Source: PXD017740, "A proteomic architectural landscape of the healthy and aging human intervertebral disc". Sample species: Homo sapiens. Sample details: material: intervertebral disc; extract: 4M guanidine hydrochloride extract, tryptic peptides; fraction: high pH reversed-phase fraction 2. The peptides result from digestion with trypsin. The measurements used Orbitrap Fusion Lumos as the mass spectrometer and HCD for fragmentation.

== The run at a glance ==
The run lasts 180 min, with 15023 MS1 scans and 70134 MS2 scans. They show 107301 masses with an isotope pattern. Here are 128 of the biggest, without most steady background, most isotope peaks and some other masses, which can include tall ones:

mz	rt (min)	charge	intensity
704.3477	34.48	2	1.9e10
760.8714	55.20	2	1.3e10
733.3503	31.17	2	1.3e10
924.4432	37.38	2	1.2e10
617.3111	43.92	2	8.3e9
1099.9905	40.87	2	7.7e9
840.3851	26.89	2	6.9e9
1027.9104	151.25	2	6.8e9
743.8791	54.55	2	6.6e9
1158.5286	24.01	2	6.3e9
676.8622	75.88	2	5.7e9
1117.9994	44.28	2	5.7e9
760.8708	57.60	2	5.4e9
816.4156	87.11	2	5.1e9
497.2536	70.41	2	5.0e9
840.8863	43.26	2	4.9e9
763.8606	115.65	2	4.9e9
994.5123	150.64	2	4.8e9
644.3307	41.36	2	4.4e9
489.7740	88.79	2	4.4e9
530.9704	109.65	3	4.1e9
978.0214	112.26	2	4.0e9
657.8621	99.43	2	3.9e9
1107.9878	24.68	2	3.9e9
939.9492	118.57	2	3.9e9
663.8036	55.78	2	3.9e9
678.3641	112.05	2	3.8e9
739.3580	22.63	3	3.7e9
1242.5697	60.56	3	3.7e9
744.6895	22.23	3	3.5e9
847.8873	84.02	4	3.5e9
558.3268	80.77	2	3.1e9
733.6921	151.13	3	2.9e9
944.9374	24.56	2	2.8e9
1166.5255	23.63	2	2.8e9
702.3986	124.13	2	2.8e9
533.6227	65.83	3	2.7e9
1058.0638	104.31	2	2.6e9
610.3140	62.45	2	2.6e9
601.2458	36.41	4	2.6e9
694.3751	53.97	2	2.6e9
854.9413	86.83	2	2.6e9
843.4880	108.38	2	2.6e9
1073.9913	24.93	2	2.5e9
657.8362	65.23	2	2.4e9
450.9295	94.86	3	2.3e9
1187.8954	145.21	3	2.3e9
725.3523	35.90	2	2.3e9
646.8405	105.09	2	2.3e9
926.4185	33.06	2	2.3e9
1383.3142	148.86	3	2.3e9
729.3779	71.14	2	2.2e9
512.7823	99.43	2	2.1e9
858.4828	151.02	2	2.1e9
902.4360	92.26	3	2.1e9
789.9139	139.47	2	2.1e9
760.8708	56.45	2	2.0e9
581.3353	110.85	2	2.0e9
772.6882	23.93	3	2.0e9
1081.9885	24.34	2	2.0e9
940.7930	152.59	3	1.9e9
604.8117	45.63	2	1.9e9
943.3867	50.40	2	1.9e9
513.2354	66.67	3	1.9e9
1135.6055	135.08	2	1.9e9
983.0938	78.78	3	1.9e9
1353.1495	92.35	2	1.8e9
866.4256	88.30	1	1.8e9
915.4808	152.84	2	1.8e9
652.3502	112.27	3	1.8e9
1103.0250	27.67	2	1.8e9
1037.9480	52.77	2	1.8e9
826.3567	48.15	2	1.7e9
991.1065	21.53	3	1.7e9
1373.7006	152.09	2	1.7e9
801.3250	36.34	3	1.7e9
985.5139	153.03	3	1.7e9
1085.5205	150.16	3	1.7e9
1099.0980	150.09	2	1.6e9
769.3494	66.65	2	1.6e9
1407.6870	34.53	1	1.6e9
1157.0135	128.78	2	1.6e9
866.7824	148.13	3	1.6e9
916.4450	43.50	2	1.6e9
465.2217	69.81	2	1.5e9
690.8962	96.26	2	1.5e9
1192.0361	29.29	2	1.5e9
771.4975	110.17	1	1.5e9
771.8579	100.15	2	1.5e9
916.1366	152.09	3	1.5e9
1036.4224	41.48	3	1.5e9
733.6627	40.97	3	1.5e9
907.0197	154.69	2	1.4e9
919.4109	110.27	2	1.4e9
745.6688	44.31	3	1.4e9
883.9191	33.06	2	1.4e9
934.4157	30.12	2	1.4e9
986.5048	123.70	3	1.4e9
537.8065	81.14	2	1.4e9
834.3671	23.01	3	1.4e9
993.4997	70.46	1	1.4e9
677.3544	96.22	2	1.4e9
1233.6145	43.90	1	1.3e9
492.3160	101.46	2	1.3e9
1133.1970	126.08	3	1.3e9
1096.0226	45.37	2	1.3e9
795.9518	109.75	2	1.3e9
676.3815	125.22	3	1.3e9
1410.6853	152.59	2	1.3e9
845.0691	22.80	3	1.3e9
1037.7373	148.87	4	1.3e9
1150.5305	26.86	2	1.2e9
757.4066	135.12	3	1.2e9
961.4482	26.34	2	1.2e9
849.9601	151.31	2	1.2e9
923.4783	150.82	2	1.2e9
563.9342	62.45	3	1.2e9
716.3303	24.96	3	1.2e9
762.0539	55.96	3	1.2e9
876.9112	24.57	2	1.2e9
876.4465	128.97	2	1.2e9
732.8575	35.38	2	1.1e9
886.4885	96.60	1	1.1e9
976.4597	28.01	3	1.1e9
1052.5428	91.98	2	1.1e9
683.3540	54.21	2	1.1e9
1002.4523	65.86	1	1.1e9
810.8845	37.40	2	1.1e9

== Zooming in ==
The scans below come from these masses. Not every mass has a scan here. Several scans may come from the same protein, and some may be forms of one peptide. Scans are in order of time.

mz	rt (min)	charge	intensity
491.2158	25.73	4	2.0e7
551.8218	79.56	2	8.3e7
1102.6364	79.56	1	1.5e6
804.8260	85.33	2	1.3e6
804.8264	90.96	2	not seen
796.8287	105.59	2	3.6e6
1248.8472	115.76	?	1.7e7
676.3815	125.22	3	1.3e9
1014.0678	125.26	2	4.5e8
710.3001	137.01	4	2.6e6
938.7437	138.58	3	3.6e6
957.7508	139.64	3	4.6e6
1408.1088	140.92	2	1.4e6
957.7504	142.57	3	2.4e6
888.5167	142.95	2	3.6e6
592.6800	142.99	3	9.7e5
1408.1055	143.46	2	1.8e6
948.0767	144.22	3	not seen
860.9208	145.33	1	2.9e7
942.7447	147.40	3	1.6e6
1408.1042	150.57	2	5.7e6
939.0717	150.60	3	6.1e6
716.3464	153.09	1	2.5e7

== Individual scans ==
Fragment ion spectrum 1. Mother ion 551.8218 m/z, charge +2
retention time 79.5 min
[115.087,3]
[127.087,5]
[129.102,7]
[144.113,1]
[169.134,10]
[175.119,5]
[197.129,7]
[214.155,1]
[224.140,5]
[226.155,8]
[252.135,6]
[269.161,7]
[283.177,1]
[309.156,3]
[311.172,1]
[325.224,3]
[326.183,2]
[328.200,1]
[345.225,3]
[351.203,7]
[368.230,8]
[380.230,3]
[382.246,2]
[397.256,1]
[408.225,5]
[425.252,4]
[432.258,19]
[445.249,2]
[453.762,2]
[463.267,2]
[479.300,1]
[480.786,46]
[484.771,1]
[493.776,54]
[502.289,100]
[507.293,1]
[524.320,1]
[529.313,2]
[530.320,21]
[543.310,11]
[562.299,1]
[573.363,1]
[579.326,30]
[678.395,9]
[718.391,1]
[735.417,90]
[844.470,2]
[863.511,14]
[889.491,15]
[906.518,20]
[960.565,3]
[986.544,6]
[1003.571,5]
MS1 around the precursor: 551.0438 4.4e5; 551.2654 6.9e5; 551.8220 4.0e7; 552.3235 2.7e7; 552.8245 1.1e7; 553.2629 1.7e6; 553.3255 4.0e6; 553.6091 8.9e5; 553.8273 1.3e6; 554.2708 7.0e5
Peptide call: VPK[+43.0058]GVFSGLR (good, 90%)
Ion assignments:
m/z 502.289: y9++
m/z 735.417: y7
m/z 493.776: y9-NH3++
m/z 579.326: y5
m/z 906.518: y8
m/z 432.258: y4
m/z 889.491: y8-NH3
m/z 543.310: prec-NH3++
m/z 169.134: a2
m/z 678.395: y6
m/z 368.230: b3
m/z 269.161: PK[+43.0058] internal
m/z 197.129: b2
m/z 351.203: b3-NH3
m/z 986.544: y9-NH3
m/z 408.225: b8++
m/z 175.119: y1
m/z 1003.571: y9
m/z 425.252: b4
m/z 345.225: y3
m/z 453.762: y8++
m/z 326.183: PK[+43.0058]G internal
m/z 445.249: y8-NH3++
m/z 524.320: b5
m/z 328.200: y3-NH3
m/z 397.256: a4
m/z 507.293: b5-NH3
m/z 562.299: y5-NH3
m/z 718.391: y7-NH3

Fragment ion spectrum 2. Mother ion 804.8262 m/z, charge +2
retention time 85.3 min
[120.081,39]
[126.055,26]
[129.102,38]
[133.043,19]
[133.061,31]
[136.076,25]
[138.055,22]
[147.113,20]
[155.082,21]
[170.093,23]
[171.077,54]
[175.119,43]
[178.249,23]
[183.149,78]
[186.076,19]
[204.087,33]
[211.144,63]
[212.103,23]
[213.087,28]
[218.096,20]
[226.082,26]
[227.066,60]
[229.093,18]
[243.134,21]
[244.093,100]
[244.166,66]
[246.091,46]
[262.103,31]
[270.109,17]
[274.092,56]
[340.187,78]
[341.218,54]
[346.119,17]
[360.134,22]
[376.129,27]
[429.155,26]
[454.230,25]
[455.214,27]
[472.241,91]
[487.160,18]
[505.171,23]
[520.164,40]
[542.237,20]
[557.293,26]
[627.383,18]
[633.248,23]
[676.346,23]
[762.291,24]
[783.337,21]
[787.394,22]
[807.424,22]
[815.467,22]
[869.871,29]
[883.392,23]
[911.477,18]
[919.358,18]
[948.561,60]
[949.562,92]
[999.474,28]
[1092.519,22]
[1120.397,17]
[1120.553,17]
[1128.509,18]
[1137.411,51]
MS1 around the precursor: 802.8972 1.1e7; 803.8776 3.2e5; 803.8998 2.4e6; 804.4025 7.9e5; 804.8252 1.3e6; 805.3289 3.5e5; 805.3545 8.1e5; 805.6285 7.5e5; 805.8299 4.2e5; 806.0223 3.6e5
Peptide call: NMNC[+57.0215]IEM[+15.9949]GGNPLEN (firm, 99%)
Ion assignments:
m/z 244.093: y2-H2O
m/z 472.241: y4
m/z 340.187: PLE internal
m/z 1137.411: b10
m/z 246.091: b2
m/z 520.164: b4
m/z 133.061: y1
m/z 262.103: y2
m/z 455.214: y4-NH3
m/z 376.129: M[+15.9949]GGN internal
m/z 454.230: y4-H2O
m/z 762.291: b6
m/z 633.248: b5
m/z 360.134: b3
m/z 218.096: a2
m/z 133.043: immonium C(cam)
m/z 229.093: GGN internal

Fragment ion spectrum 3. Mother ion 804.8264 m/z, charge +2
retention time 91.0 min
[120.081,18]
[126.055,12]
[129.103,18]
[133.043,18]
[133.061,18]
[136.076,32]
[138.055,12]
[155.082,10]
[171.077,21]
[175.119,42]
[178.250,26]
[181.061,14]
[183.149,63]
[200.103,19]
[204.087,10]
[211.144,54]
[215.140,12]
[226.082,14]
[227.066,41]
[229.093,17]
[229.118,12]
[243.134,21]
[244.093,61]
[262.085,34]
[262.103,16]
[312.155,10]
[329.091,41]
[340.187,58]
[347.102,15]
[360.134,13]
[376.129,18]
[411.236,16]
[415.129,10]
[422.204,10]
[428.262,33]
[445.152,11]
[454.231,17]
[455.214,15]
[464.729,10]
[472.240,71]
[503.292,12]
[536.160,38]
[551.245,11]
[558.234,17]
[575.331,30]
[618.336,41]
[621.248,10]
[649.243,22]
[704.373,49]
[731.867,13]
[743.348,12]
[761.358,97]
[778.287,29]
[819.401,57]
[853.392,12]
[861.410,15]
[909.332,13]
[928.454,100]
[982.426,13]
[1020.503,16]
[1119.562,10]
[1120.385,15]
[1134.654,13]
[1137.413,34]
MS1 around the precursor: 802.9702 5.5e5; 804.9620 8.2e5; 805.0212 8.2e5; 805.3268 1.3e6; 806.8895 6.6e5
The same precursor as scan 2, but 6 min later. A modification may sit on another residue here, which would move the fragments between the two sites. Recurring here: scan 2's b10, y1, y2 and y4.
Peptide call: NM[+15.9949]NC[+57.0215]IEMGGNPLEN (firm, 99%)
Ion assignments:
m/z 472.240: y4
m/z 244.093: y2-H2O
m/z 340.187: PLE internal
m/z 536.160: b4
m/z 1137.413: b10
m/z 262.085: b2
m/z 778.287: b6
m/z 649.243: b5
m/z 133.061: y1
m/z 133.043: immonium C(cam)
m/z 376.129: b3
m/z 454.231: y4-H2O
m/z 229.093: GGN internal
m/z 262.103: y2
m/z 1120.385: b10-NH3
m/z 455.214: y4-NH3
m/z 360.134: MGGN internal
m/z 909.332: b7
m/z 621.248: a5

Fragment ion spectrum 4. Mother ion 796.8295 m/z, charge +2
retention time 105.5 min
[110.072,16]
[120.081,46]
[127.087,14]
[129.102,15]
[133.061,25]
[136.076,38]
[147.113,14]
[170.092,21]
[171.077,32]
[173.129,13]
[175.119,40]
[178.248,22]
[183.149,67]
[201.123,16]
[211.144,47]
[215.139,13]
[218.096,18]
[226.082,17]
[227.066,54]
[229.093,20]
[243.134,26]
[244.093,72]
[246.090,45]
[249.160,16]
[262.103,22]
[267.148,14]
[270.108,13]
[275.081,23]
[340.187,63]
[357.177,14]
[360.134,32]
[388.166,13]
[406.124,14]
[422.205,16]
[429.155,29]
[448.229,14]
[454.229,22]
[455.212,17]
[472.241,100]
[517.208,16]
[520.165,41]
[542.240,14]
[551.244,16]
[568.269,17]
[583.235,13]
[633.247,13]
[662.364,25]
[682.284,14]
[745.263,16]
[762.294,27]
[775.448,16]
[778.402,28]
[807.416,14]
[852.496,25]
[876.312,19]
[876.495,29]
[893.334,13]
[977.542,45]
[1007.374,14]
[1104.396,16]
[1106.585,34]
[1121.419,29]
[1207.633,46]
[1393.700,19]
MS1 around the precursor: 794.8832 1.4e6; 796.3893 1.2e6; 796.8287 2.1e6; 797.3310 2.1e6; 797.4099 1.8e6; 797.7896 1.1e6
Relative to scan 2, the neutral mass is about 15.99 Da lighter. Shared peaks include scan 2's b2, b3, b4, b5, b6, y1, y2 and y4. Shifted by that mass: that scan's b10 to 1121.419.
Peptide call: NMNC[+57.0215]IEMGGNPLEN (firm, 99%)
Ion assignments:
m/z 472.241: y4
m/z 244.093: y2-H2O
m/z 340.187: PLE internal
m/z 246.090: b2
m/z 520.165: b4
m/z 360.134: b3
m/z 1121.419: b10
m/z 762.294: b6
m/z 133.061: y1
m/z 454.229: y4-H2O
m/z 262.103: y2
m/z 229.093: GGN internal
m/z 876.312: b7-NH3
m/z 218.096: a2
m/z 455.212: y4-NH3
m/z 568.269: y5-H2O
m/z 745.263: b6-NH3
m/z 517.208: NC[+57.0215]IE internal
m/z 1104.396: b10-NH3
m/z 406.124: MNC[+57.0215] internal
m/z 357.177: y3-H2O
m/z 1007.374: b9
m/z 388.166: NC[+57.0215]I internal
m/z 633.247: b5
m/z 893.334: b7

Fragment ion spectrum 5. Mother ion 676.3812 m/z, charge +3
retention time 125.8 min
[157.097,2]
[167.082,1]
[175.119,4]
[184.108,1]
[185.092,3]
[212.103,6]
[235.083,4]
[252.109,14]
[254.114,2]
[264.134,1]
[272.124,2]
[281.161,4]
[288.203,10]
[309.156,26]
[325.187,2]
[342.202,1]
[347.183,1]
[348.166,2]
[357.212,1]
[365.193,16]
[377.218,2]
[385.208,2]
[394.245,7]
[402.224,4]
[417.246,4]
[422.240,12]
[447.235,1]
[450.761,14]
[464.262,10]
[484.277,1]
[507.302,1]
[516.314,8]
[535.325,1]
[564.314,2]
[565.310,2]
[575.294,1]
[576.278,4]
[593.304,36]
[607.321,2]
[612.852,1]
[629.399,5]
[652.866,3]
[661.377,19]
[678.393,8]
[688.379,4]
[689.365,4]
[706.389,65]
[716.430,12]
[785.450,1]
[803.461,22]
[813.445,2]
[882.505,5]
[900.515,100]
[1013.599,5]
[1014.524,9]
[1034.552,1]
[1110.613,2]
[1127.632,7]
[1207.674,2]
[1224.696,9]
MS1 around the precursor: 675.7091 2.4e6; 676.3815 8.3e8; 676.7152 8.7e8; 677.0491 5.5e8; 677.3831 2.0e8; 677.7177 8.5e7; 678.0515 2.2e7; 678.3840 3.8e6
Peptide call: NHLVEIPPNLPSSLVELR (firm, 99%)
Ion assignments:
m/z 900.515: y8
m/z 706.389: b6
m/z 593.304: b5
m/z 309.156: PPN internal
m/z 803.461: y7
m/z 661.377: y12++
m/z 365.193: b3
m/z 450.761: y8++
m/z 252.109: b2
m/z 422.240: IPPN internal
m/z 716.430: y6
m/z 288.203: y2
m/z 464.262: b4
m/z 678.393: a6
m/z 516.314: y4
m/z 212.103: PN internal
m/z 1013.599: y9
m/z 629.399: y5
m/z 882.505: y8-H2O
m/z 402.224: b7++
m/z 689.365: b6-NH3
m/z 175.119: y1
m/z 235.083: b2-NH3
m/z 417.246: y3
m/z 576.278: b5-NH3
m/z 688.379: b6-H2O
m/z 652.866: y12-NH3++
m/z 185.092: PS internal
m/z 325.187: PNL internal
m/z 254.114: PSS-H2O internal
m/z 565.310: a5
m/z 157.097: PS-CO internal
m/z 564.314: b10++
m/z 348.166: b3-NH3
m/z 272.124: PSS internal
m/z 385.208: LPSS internal
m/z 1207.674: y11-NH3
m/z 347.183: b3-H2O
m/z 785.450: y7-H2O
m/z 575.294: b5-H2O
m/z 447.235: b4-NH3
m/z 484.277: PSSLV internal
m/z 167.082: PS-H2O internal
m/z 342.202: LVE internal
m/z 507.302: y9++
m/z 184.108: PN-CO internal

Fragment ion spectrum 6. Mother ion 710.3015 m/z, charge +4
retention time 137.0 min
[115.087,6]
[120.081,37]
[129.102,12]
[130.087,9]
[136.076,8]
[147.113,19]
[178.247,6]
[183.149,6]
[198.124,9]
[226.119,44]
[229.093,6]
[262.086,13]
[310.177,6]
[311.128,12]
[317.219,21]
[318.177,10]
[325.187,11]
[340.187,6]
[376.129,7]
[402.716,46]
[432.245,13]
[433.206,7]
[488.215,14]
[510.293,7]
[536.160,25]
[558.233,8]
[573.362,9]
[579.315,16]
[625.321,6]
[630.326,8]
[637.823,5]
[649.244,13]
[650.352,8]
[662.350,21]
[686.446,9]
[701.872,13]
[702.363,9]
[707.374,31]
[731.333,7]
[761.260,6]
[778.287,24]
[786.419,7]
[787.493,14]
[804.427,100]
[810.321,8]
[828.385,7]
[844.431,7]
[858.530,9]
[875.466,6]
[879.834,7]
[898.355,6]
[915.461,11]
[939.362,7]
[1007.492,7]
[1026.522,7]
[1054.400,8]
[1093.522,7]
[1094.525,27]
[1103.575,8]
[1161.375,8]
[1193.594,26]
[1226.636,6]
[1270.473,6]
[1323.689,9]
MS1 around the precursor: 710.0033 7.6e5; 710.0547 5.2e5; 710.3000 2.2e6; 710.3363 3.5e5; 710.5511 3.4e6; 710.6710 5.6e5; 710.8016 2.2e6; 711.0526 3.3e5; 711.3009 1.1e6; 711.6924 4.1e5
Peptide call: NM[+15.9949]NC[+57.0215]IEMGGNPLENSGFEPGAFDGLK + an aluminium ion in place of three protons (+23.958 Da) (site open) (tentative, 40%)
Ion assignments:
m/z 804.427: y8
m/z 402.716: y8++
m/z 226.119: PGA internal
m/z 120.081: immonium F
m/z 707.374: y7
m/z 536.160: b4
m/z 317.219: y3
m/z 147.113: y1
m/z 579.315: y5
m/z 488.215: PGAFD internal
m/z 262.086: b2
m/z 432.245: y4
m/z 649.244: b5
m/z 129.102: y1-H2O
m/z 915.461: y9-H2O
m/z 325.187: NPL internal
m/z 130.087: y1-NH3
m/z 650.352: y6
m/z 1161.375: b10
m/z 376.129: b3
m/z 433.206: FDGL internal
m/z 786.419: y8-H2O
m/z 340.187: PLE internal
m/z 229.093: GGN internal

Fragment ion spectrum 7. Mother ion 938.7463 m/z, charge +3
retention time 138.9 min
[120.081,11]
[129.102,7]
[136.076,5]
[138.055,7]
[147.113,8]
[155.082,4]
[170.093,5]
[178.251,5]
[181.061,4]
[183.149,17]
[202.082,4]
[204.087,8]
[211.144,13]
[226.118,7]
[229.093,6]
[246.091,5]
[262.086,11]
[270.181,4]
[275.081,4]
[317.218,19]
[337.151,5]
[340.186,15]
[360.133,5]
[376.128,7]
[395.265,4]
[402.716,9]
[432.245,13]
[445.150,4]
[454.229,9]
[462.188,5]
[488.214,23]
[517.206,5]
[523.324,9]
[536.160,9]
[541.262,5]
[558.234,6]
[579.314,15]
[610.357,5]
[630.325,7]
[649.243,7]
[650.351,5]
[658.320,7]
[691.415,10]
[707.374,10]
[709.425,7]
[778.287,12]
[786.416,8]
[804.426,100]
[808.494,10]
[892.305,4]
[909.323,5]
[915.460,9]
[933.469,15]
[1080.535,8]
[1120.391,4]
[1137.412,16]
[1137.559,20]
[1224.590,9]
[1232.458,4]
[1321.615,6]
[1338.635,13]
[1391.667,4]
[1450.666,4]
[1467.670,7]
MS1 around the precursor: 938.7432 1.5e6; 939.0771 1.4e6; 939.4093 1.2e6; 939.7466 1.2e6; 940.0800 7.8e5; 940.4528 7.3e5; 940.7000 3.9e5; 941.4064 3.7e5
Relative to scan 3, the neutral mass is about 1205.58 Da heavier. Shared peaks include scan 3's b2, b3, b4, b5, b6, b7 and b10. Shifted by that mass: that scan's y1 to 1338.635 (y13 here), y2 to 1467.670 (y14 here).
Peptide call: NM[+15.9949]NC[+57.0215]IEMGGNPLENSGFEPGAFDGLK (firm, 99%)
Ion assignments:
m/z 804.426: y8
m/z 488.214: PGAFD internal
m/z 1137.559: y11
m/z 317.218: y3
m/z 183.149: PL-CO internal
m/z 1137.412: b10
m/z 340.186: PLE internal
m/z 579.314: y5
m/z 933.469: y9
m/z 211.144: PL internal
m/z 432.245: y4
m/z 1338.635: y13
m/z 778.287: b6
m/z 262.086: b2
m/z 120.081: immonium F
m/z 707.374: y7
m/z 1224.590: y12
m/z 536.160: b4
m/z 915.460: y9-H2O
m/z 454.229: NPLE internal
m/z 402.716: y8++
m/z 1080.535: y10
m/z 786.416: y8-H2O
m/z 147.113: y1
m/z 376.128: b3
m/z 649.243: b5
m/z 1467.670: y14
m/z 129.102: y1-H2O
m/z 226.118: PGA internal
m/z 229.093: GGN internal
m/z 1321.615: y13-NH3
m/z 360.133: MGGN internal
m/z 517.206: NC[+57.0215]IE internal
m/z 541.262: PLENS internal
m/z 909.323: b7
m/z 246.091: MGG internal
m/z 650.351: y6
m/z 202.082: NS internal
m/z 1120.391: b10-NH3
m/z 155.082: PG internal
m/z 892.305: b7-NH3
m/z 275.081: NC[+57.0215] internal

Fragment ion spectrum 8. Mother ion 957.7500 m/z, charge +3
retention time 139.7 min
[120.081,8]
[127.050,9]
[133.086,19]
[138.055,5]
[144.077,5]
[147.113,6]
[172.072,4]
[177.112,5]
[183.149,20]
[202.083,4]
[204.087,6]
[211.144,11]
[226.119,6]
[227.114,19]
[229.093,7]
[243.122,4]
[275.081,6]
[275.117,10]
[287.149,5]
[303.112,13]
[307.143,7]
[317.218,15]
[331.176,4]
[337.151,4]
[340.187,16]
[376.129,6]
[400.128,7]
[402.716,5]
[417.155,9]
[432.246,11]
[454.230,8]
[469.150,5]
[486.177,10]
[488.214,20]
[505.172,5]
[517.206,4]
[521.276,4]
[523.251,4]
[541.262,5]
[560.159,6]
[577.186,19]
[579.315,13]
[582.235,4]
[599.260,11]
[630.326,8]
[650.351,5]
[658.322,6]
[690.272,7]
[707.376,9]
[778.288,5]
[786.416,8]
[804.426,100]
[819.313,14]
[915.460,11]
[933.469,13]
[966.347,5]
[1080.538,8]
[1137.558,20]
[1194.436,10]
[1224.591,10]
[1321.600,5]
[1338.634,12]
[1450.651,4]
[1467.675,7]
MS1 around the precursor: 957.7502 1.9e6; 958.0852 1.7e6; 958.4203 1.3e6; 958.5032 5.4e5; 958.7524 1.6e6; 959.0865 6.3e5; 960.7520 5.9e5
Against scan 7, the neutral mass is about 57.01 Da heavier. Shared peaks include scan 7's y8, y8++, y9, y10, y11, y12, y13 and y14. Shifted by that mass: that scan's b7 to 966.347, b10 to 1194.436.
Peptide call: [+57.0215]-NMNC[+57.0215]IEM[+15.9949]GGNPLENSGFEPGAFDGLK (good, 90%)
Ion assignments:
m/z 804.426: y8
m/z 183.149: PL-CO internal
m/z 1137.558: y11
m/z 488.214: PGAFD internal
m/z 577.186: b4
m/z 340.187: PLE internal
m/z 317.218: y3
m/z 819.313: b6
m/z 933.469: y9
m/z 303.112: b2
m/z 579.315: y5
m/z 1338.634: y13
m/z 915.460: y9-H2O
m/z 211.144: PL internal
m/z 432.246: y4
m/z 1224.591: y12
m/z 1194.436: b10
m/z 275.117: a2
m/z 417.155: b3
m/z 707.376: y7
m/z 120.081: immonium F
m/z 1080.538: y10
m/z 454.230: NPLE internal
m/z 786.416: y8-H2O
m/z 229.093: GGN internal
m/z 690.272: b5
m/z 1467.675: y14
m/z 400.128: b3-NH3
m/z 376.129: M[+15.9949]GGN internal
m/z 147.113: y1
m/z 226.119: PGA internal
m/z 275.081: NC[+57.0215] internal
m/z 560.159: b4-NH3
m/z 144.077: a1
m/z 650.351: y6
m/z 966.347: b7
m/z 402.716: y8++
m/z 541.262: PLENS internal
m/z 1321.600: y13-NH3
m/z 517.206: NC[+57.0215]IE internal
m/z 172.072: b1
m/z 202.083: NS internal
m/z 1450.651: y14-NH3

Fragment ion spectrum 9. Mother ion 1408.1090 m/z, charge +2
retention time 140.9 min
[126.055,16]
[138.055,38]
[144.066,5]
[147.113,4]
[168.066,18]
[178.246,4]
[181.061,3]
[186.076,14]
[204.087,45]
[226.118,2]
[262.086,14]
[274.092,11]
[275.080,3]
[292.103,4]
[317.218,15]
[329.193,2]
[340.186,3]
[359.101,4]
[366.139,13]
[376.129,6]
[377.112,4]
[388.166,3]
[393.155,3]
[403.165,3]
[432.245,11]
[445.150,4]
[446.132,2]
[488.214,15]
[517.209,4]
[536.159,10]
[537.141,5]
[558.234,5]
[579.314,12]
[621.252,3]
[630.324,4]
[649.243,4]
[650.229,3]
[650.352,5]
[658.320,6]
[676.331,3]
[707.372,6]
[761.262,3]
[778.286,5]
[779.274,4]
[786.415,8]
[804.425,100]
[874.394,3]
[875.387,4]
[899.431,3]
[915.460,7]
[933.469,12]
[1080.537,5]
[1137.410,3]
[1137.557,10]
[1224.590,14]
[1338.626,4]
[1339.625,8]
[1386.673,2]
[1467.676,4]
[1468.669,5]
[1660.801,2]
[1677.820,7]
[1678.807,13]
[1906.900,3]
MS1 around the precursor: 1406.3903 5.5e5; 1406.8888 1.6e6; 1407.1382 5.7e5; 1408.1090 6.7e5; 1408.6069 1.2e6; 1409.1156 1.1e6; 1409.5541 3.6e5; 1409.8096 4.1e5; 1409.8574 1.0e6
Against scan 7, the neutral mass is about 0.99 Da heavier. Recurring here: scan 7's y5, y6, y7, y8, y9, y10, y11 and y12. Shifted by that mass: scan 7's y13 to 1339.625, y14 to 1468.669.
Peptide call: NM[+15.9949]NC[+57.0215]IEMGGNPLEN[+0.9840]SGFEPGAFDGLK (fair, 75%); alternatively NM[+15.9949]NC[+57.0215]IEMGGNPLENSGFEPGAFDGLK via the M+1 peak (speculative, 20%)
Ion assignments (best match):
m/z 804.425: y8
m/z 317.218: y3
m/z 488.214: PGAFD internal
m/z 262.086: b2
m/z 1224.590: y12
m/z 1678.807: y16
m/z 579.314: y5
m/z 933.469: y9
m/z 432.245: y4
m/z 1137.557: y11
m/z 536.159: b4
m/z 1339.625: y13
m/z 786.415: y8-H2O
m/z 915.460: y9-H2O
m/z 707.372: y7
m/z 376.129: b3
m/z 650.352: y6
m/z 1468.669: y14
m/z 778.286: b6
m/z 1080.537: y10
m/z 649.243: b5
m/z 147.113: y1
m/z 359.101: b3-NH3
m/z 517.209: NC[+57.0215]IE internal
m/z 275.080: NC[+57.0215] internal
m/z 340.186: PLE internal
m/z 761.262: b6-NH3
m/z 403.165: C[+57.0215]IE internal
m/z 1137.410: b10
m/z 621.252: a5
m/z 388.166: NC[+57.0215]I internal
m/z 226.118: PGA internal
m/z 1660.801: y16-H2O

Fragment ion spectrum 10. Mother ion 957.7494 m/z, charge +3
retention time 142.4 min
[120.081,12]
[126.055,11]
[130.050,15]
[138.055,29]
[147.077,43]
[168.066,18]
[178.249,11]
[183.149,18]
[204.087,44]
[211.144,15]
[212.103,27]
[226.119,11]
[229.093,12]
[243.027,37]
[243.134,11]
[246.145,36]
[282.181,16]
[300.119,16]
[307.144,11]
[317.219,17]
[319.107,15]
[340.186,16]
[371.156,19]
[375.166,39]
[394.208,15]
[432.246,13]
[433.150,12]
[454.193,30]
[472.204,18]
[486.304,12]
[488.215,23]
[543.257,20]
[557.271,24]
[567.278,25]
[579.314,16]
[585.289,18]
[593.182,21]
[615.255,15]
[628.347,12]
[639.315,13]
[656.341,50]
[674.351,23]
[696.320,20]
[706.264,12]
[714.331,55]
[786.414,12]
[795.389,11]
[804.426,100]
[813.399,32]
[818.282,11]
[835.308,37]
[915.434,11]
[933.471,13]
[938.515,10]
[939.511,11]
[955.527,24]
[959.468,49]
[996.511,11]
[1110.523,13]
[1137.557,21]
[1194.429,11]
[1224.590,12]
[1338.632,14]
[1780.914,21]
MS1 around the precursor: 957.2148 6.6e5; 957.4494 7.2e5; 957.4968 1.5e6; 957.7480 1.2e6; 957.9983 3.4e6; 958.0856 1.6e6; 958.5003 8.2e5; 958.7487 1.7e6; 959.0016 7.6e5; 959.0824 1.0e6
The same precursor as scan 8, but 3 min later. A modification may sit on another residue here, which would move the fragments between the two sites. Recurring here: scan 8's y3, y4, y5, y8, y9, y11, y12 and y13.
Peptide call: [+57.0215]-NM[+15.9949]NC[+57.0215]IEMGGNPLENSGFEPGAFDGLK (good, 85%)
Ion assignments:
m/z 804.426: y8
m/z 835.308: b6
m/z 488.215: PGAFD internal
m/z 593.182: b4
m/z 1137.557: y11
m/z 317.219: y3
m/z 340.186: PLE internal
m/z 579.314: y5
m/z 319.107: b2
m/z 1338.632: y13
m/z 432.246: y4
m/z 933.471: y9
m/z 433.150: b3
m/z 229.093: GGN internal
m/z 786.414: y8-H2O
m/z 706.264: b5
m/z 120.081: immonium F
m/z 1224.590: y12
m/z 226.119: PGA internal
m/z 1194.429: b10
m/z 818.282: b6-NH3

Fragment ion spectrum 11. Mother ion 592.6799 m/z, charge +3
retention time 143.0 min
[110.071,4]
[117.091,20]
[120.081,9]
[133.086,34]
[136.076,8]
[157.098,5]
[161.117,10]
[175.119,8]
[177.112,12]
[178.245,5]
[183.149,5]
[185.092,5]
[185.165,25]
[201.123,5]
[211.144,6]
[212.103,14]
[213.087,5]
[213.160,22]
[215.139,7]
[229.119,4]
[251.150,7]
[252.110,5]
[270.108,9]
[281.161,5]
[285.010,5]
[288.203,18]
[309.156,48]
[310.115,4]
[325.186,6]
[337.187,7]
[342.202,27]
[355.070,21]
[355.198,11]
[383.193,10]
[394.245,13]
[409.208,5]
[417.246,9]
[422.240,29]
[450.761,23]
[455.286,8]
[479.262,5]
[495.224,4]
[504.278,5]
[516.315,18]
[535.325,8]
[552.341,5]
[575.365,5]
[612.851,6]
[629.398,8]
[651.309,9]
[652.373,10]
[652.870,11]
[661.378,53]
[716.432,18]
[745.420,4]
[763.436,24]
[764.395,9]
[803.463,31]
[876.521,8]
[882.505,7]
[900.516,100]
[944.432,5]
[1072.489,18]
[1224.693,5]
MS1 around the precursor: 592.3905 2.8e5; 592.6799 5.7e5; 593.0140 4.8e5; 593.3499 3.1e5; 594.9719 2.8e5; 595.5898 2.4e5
Relative to scan 5, the neutral mass is about 251.10 Da lighter. Recurring here: that scan's y3, y4, y5, y6, y7, y8, y8++ and y12++. Moved by the same mass: that scan's b4 to 213.160 (b2 here), b5 to 342.202 (b3 here), b6 to 455.286 (b4 here).
Peptide call: LVEIPPNLPSSLVELR (firm, 99%)
Ion assignments:
m/z 900.516: y8
m/z 661.378: y12++
m/z 309.156: PPN internal
m/z 803.463: y7
m/z 422.240: IPPN internal
m/z 342.202: b3
m/z 185.165: a2
m/z 763.436: b7
m/z 450.761: y8++
m/z 213.160: b2
m/z 716.432: y6
m/z 516.315: y4
m/z 288.203: y2
m/z 212.103: PN internal
m/z 652.870: y12-NH3++
m/z 652.373: y12-H2O++
m/z 417.246: y3
m/z 175.119: y1
m/z 455.286: b4
m/z 876.521: b8
m/z 629.398: y5
m/z 882.505: y8-H2O
m/z 211.144: IP internal
m/z 612.851: y11++
m/z 325.186: PNL internal
m/z 1224.693: y11
m/z 185.092: PS internal
m/z 552.341: b5
m/z 183.149: IP-CO internal
m/z 157.098: PS-CO internal
m/z 201.123: SL internal
m/z 745.420: b7-H2O
m/z 229.119: VE internal

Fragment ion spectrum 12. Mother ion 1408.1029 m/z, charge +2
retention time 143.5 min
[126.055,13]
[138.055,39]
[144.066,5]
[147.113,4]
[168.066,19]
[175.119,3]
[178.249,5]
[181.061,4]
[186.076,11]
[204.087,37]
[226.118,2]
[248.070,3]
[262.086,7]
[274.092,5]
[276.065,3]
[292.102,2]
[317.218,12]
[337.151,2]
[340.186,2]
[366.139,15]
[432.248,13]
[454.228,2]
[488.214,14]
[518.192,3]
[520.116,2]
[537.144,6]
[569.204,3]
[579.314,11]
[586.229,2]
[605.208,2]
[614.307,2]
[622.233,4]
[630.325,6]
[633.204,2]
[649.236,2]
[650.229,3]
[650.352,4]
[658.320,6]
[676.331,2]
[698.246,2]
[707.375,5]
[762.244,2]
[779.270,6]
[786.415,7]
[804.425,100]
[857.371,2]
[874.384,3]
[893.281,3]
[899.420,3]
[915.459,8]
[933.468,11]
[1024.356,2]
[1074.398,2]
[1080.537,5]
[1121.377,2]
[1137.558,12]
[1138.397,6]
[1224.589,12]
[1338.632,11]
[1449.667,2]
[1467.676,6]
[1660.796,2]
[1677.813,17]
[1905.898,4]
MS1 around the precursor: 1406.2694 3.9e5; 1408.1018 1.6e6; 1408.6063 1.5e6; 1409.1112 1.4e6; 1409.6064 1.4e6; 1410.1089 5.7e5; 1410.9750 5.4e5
Relative to scan 7, the neutral mass is about 0.97 Da heavier. The peaks in common include that scan's y7, y8, y9, y10, y11, y12, y13 and y14. Moved by the same mass: that scan's b4 to 537.144, b5 to 650.229, b6 to 779.270, b10 to 1138.397.
Peptide call: NM[+15.9949]N[+0.9840]C[+57.0215]IEMGGNPLENSGFEPGAFDGLK (firm, 98%)
Ion assignments:
m/z 804.425: y8
m/z 1677.813: y16
m/z 488.214: PGAFD internal
m/z 432.248: y4
m/z 317.218: y3
m/z 1224.589: y12
m/z 1137.558: y11
m/z 1338.632: y13
m/z 579.314: y5
m/z 933.468: y9
m/z 915.459: y9-H2O
m/z 262.086: b2
m/z 786.415: y8-H2O
m/z 1138.397: b10
m/z 1467.676: y14
m/z 537.144: b4
m/z 779.270: b6
m/z 1080.537: y10
m/z 707.375: y7
m/z 147.113: y1
m/z 1905.898: y19
m/z 650.352: y6
m/z 622.233: a5
m/z 248.070: N[+0.9840]C[+57.0215]-CO internal
m/z 276.065: N[+0.9840]C[+57.0215] internal
m/z 518.192: N[+0.9840]C[+57.0215]IE internal
m/z 650.229: b5
m/z 893.281: b7-NH3
m/z 1449.667: y14-H2O
m/z 520.116: b4-NH3
m/z 340.186: PLE internal
m/z 226.118: PGA internal
m/z 1024.356: b9
m/z 1121.377: b10-NH3
m/z 762.244: b6-NH3
m/z 1660.796: y16-NH3
m/z 1074.398: b10-CH4SO
m/z 586.229: b5-CH4SO
m/z 454.228: NPLE internal
m/z 633.204: b5-NH3

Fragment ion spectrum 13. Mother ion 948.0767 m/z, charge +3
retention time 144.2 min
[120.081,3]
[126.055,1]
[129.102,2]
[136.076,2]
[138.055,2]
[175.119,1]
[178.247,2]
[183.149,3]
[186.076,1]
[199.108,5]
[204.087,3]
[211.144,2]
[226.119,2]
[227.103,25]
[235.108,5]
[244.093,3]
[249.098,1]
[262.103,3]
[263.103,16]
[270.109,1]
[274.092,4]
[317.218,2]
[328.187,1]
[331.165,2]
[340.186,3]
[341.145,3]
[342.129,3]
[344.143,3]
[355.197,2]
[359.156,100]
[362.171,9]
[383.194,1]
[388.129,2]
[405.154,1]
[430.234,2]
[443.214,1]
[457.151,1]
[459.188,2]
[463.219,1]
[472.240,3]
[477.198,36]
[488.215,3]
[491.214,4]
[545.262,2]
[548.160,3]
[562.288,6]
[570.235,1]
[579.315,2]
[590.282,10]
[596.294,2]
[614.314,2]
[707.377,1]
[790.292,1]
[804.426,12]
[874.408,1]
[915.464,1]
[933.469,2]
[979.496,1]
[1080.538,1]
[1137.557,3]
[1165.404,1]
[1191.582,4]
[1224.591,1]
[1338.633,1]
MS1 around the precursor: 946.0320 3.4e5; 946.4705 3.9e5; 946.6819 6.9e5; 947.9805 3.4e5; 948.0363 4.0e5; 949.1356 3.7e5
Peptide call: [+27.9949]-NMNC[+57.0215]IEM[+15.9949]GGNPLENSGFEPGAFDGLK (tentative, 40%)
Ion assignments:
m/z 804.426: y8
m/z 562.288: y5-NH3
m/z 120.081: immonium F
m/z 548.160: b4
m/z 1137.557: y11
m/z 129.102: y1-H2O
m/z 933.469: y9
m/z 388.129: b3
m/z 579.315: y5
m/z 317.218: y3
m/z 1338.633: y13
m/z 1165.404: b10
m/z 790.292: b6
m/z 1224.591: y12
m/z 1080.538: y10
m/z 915.464: y9-H2O
m/z 707.377: y7

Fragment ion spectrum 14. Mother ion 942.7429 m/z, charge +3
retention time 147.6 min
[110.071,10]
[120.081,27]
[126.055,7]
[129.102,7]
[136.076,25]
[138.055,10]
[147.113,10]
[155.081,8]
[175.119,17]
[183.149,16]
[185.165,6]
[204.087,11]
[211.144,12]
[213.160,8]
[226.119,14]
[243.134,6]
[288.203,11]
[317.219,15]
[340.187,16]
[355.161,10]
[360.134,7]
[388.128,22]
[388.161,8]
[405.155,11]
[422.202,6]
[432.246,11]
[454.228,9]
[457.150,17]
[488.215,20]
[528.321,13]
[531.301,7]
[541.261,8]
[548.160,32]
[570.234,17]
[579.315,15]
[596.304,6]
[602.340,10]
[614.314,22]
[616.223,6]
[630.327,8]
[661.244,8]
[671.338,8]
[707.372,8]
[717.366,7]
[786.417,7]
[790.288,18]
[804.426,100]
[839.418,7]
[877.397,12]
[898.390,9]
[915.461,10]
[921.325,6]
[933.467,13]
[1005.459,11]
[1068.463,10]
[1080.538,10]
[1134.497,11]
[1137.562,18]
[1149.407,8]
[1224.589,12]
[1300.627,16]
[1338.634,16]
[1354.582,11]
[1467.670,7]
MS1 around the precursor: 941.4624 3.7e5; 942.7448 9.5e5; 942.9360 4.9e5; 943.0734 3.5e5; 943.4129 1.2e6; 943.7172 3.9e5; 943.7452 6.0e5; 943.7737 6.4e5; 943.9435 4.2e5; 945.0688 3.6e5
Compared with scan 7, this peptide measures about 11.99 Da heavier. Recurring here: scan 7's y7, y8, y9, y10, y11, y12, y13 and y14. Shifted by that mass: scan 7's b3 to 388.128, b4 to 548.160, b5 to 661.244, b6 to 790.288, b7 to 921.325.
Peptide call: [+27.9949]-NMNC[+57.0215]IEMGGNPLENSGFEPGAFDGLK (good, 90%)
Ion assignments:
m/z 804.426: y8
m/z 548.160: b4
m/z 120.081: immonium F
m/z 388.128: b3
m/z 488.215: PGAFD internal
m/z 790.288: b6
m/z 1137.562: y11
m/z 183.149: PL-CO internal
m/z 340.187: PLE internal
m/z 1338.634: y13
m/z 317.219: y3
m/z 579.315: y5
m/z 226.119: PGA internal
m/z 933.467: y9
m/z 211.144: PL internal
m/z 1224.589: y12
m/z 432.246: y4
m/z 355.161: EPGA internal
m/z 915.461: y9-H2O
m/z 147.113: y1
m/z 1080.538: y10
m/z 454.228: NPLE internal
m/z 707.372: y7
m/z 661.244: b5
m/z 155.081: PG internal
m/z 1149.407: b10
m/z 541.261: PLENS internal
m/z 129.102: y1-H2O
m/z 839.418: y16++
m/z 1467.670: y14
m/z 786.417: y8-H2O
m/z 360.134: a3
m/z 243.134: IE internal
m/z 921.325: b7

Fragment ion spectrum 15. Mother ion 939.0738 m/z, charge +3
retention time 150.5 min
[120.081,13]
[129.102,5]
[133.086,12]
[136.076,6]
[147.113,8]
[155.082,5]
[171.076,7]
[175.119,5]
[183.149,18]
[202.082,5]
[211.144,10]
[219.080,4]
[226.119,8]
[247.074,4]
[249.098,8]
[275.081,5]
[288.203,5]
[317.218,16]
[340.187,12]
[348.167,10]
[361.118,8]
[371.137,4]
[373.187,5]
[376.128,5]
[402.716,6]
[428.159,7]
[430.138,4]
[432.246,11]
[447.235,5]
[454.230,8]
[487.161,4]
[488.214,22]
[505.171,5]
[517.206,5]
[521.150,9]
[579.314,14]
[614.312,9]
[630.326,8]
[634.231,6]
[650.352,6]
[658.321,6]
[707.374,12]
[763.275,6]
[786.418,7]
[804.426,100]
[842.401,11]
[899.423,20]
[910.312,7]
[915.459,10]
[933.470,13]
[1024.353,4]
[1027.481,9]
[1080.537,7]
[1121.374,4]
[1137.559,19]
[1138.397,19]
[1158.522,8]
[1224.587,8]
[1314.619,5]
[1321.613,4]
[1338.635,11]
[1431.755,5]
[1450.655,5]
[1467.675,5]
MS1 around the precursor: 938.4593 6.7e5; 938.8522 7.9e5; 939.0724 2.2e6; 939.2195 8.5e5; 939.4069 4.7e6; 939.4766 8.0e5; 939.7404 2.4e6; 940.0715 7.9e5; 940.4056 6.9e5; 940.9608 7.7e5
The same neutral mass as scan 12, in a different charge state, but 7 min later. A modification may sit on another residue here, which would move the fragments between the two sites. Shared peaks include scan 12's y7, y8, y9, y10, y11, y12, y13 and y14.
Peptide call: N[+0.9840]MNC[+57.0215]IEM[+15.9949]GGNPLENSGFEPGAFDGLK (good, 90%); alternatively NMN[+0.9840]C[+57.0215]IEM[+15.9949]GGNPLENSGFEPGAFDGLK (speculative, 5%)
Ion assignments (best match):
m/z 804.426: y8
m/z 488.214: PGAFD internal
m/z 1137.559: y11
m/z 1138.397: b10
m/z 183.149: PL-CO internal
m/z 317.218: y3
m/z 579.314: y5
m/z 933.470: y9
m/z 120.081: immonium F
m/z 340.187: PLE internal
m/z 707.374: y7
m/z 1338.635: y13
m/z 432.246: y4
m/z 915.459: y9-H2O
m/z 211.144: PL internal
m/z 521.150: b4
m/z 1224.587: y12
m/z 454.230: NPLE internal
m/z 147.113: y1
m/z 361.118: b3
m/z 226.119: PGA internal
m/z 910.312: b7
m/z 786.418: y8-H2O
m/z 1080.537: y10
m/z 402.716: y8++
m/z 634.231: b5
m/z 650.352: y6
m/z 763.275: b6
m/z 275.081: NC[+57.0215] internal
m/z 1467.675: y14
m/z 376.128: M[+15.9949]GGN internal
m/z 202.082: NS internal
m/z 373.187: PGAF internal
m/z 155.082: PG internal
m/z 129.102: y1-H2O
m/z 1450.655: y14-NH3
m/z 517.206: NC[+57.0215]IE internal
m/z 1121.374: b10-NH3
m/z 247.074: b2
m/z 1024.353: b9
m/z 219.080: a2
m/z 1321.613: y13-NH3

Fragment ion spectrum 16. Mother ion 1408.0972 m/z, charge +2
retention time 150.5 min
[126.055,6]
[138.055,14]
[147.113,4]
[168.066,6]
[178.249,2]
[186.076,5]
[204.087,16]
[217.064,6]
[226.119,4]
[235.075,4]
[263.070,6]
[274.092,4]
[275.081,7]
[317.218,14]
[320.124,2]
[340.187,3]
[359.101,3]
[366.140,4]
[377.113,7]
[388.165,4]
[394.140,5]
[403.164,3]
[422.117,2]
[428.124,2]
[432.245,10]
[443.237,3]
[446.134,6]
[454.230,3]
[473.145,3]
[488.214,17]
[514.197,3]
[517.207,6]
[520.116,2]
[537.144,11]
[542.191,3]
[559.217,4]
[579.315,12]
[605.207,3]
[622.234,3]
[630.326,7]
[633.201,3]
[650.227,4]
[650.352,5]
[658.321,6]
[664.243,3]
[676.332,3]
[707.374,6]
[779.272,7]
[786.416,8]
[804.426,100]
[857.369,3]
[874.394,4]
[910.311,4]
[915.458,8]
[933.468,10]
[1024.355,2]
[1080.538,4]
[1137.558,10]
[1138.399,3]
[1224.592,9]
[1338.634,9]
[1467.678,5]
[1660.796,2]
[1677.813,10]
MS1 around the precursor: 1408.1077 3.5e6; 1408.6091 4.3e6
Same precursor as scan 12, but 7 min later. A modification may sit on another residue here, which would move the fragments between the two sites. The peaks in common include that scan's y8, y9, y10, y11, y12, y13, y14 and y16.
Peptide call: N[+0.9840]M[+15.9949]NC[+57.0215]IEMGGNPLENSGFEPGAFDGLK (good, 90%); alternatively NM[+15.9949]N[+0.9840]C[+57.0215]IEMGGNPLENSGFEPGAFDGLK (speculative, 5%)
Ion assignments (best match):
m/z 804.426: y8
m/z 488.214: PGAFD internal
m/z 317.218: y3
m/z 579.315: y5
m/z 537.144: b4
m/z 432.245: y4
m/z 1137.558: y11
m/z 933.468: y9
m/z 1677.813: y16
m/z 1224.592: y12
m/z 1338.634: y13
m/z 786.416: y8-H2O
m/z 915.458: y9-H2O
m/z 377.113: b3
m/z 275.081: NC[+57.0215] internal
m/z 779.272: b6
m/z 263.070: b2
m/z 517.207: NC[+57.0215]IE internal
m/z 707.374: y7
m/z 1467.678: y14
m/z 650.352: y6
m/z 388.165: NC[+57.0215]I internal
m/z 235.075: a2
m/z 910.311: b7
m/z 650.227: b5
m/z 147.113: y1
m/z 1080.538: y10
m/z 226.119: PGA internal
m/z 340.187: PLE internal
m/z 454.230: NPLE internal
m/z 1138.399: b10
m/z 622.234: a5
m/z 403.164: C[+57.0215]IE internal
m/z 473.145: b4-CH4SO
m/z 633.201: b5-NH3
m/z 359.101: b3-H2O
m/z 520.116: b4-NH3
m/z 320.124: FDG internal
m/z 422.117: M[+15.9949]NC[+57.0215] internal
m/z 1660.796: y16-NH3
m/z 1024.355: b9

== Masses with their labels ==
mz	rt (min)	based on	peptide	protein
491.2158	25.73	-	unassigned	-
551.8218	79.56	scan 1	VPK[+43.0058]GVFSGLR	BGN
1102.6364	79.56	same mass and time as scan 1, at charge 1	VPK[+43.0058]GVFSGLR	BGN
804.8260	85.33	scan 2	NMNC[+57.0215]IEM[+15.9949]GGNPLEN	BGN
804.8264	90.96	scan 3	NM[+15.9949]NC[+57.0215]IEMGGNPLEN	BGN
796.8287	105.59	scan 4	NMNC[+57.0215]IEMGGNPLEN	BGN
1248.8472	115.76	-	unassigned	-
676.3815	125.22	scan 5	NHLVEIPPNLPSSLVELR	BGN
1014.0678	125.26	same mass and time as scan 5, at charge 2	NHLVEIPPNLPSSLVELR	BGN
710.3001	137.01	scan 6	NM[+15.9949]NC[+57.0215]IEMGGNPLENSGFEPGAFDGLK, carrying an aluminium ion in place of three protons (+23.958 Da) at an undetermined site (only a guess)	BGN, if the peptide is right
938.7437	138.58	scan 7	NM[+15.9949]NC[+57.0215]IEMGGNPLENSGFEPGAFDGLK	BGN
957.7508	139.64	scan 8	[+57.0215]-NMNC[+57.0215]IEM[+15.9949]GGNPLENSGFEPGAFDGLK	BGN
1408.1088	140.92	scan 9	NM[+15.9949]NC[+57.0215]IEMGGNPLEN[+0.9840]SGFEPGAFDGLK (uncertain)	BGN
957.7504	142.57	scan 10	[+57.0215]-NM[+15.9949]NC[+57.0215]IEMGGNPLENSGFEPGAFDGLK	BGN
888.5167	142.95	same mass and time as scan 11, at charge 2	LVEIPPNLPSSLVELR	BGN
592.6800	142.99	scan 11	LVEIPPNLPSSLVELR	BGN
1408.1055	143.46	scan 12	NM[+15.9949]N[+0.9840]C[+57.0215]IEMGGNPLENSGFEPGAFDGLK	BGN
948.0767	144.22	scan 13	[+27.9949]-NMNC[+57.0215]IEM[+15.9949]GGNPLENSGFEPGAFDGLK (only a guess)	BGN, if the peptide is right
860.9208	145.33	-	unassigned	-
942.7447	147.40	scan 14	[+27.9949]-NMNC[+57.0215]IEMGGNPLENSGFEPGAFDGLK	BGN
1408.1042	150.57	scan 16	N[+0.9840]M[+15.9949]NC[+57.0215]IEMGGNPLENSGFEPGAFDGLK (site uncertain)	BGN
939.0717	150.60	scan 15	N[+0.9840]MNC[+57.0215]IEM[+15.9949]GGNPLENSGFEPGAFDGLK (site uncertain)	BGN
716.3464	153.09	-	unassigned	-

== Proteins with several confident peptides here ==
- Scans 1, 2, 3, 4, 5, 7, 8, 9, 10, 11, 12, 14, 15 and 16: 5 peptides of Biglycan (BGN, P21810). These scans cover residues 148-165 and 174-209 of its 368 residues. Scans 6 and 13 may belong here too.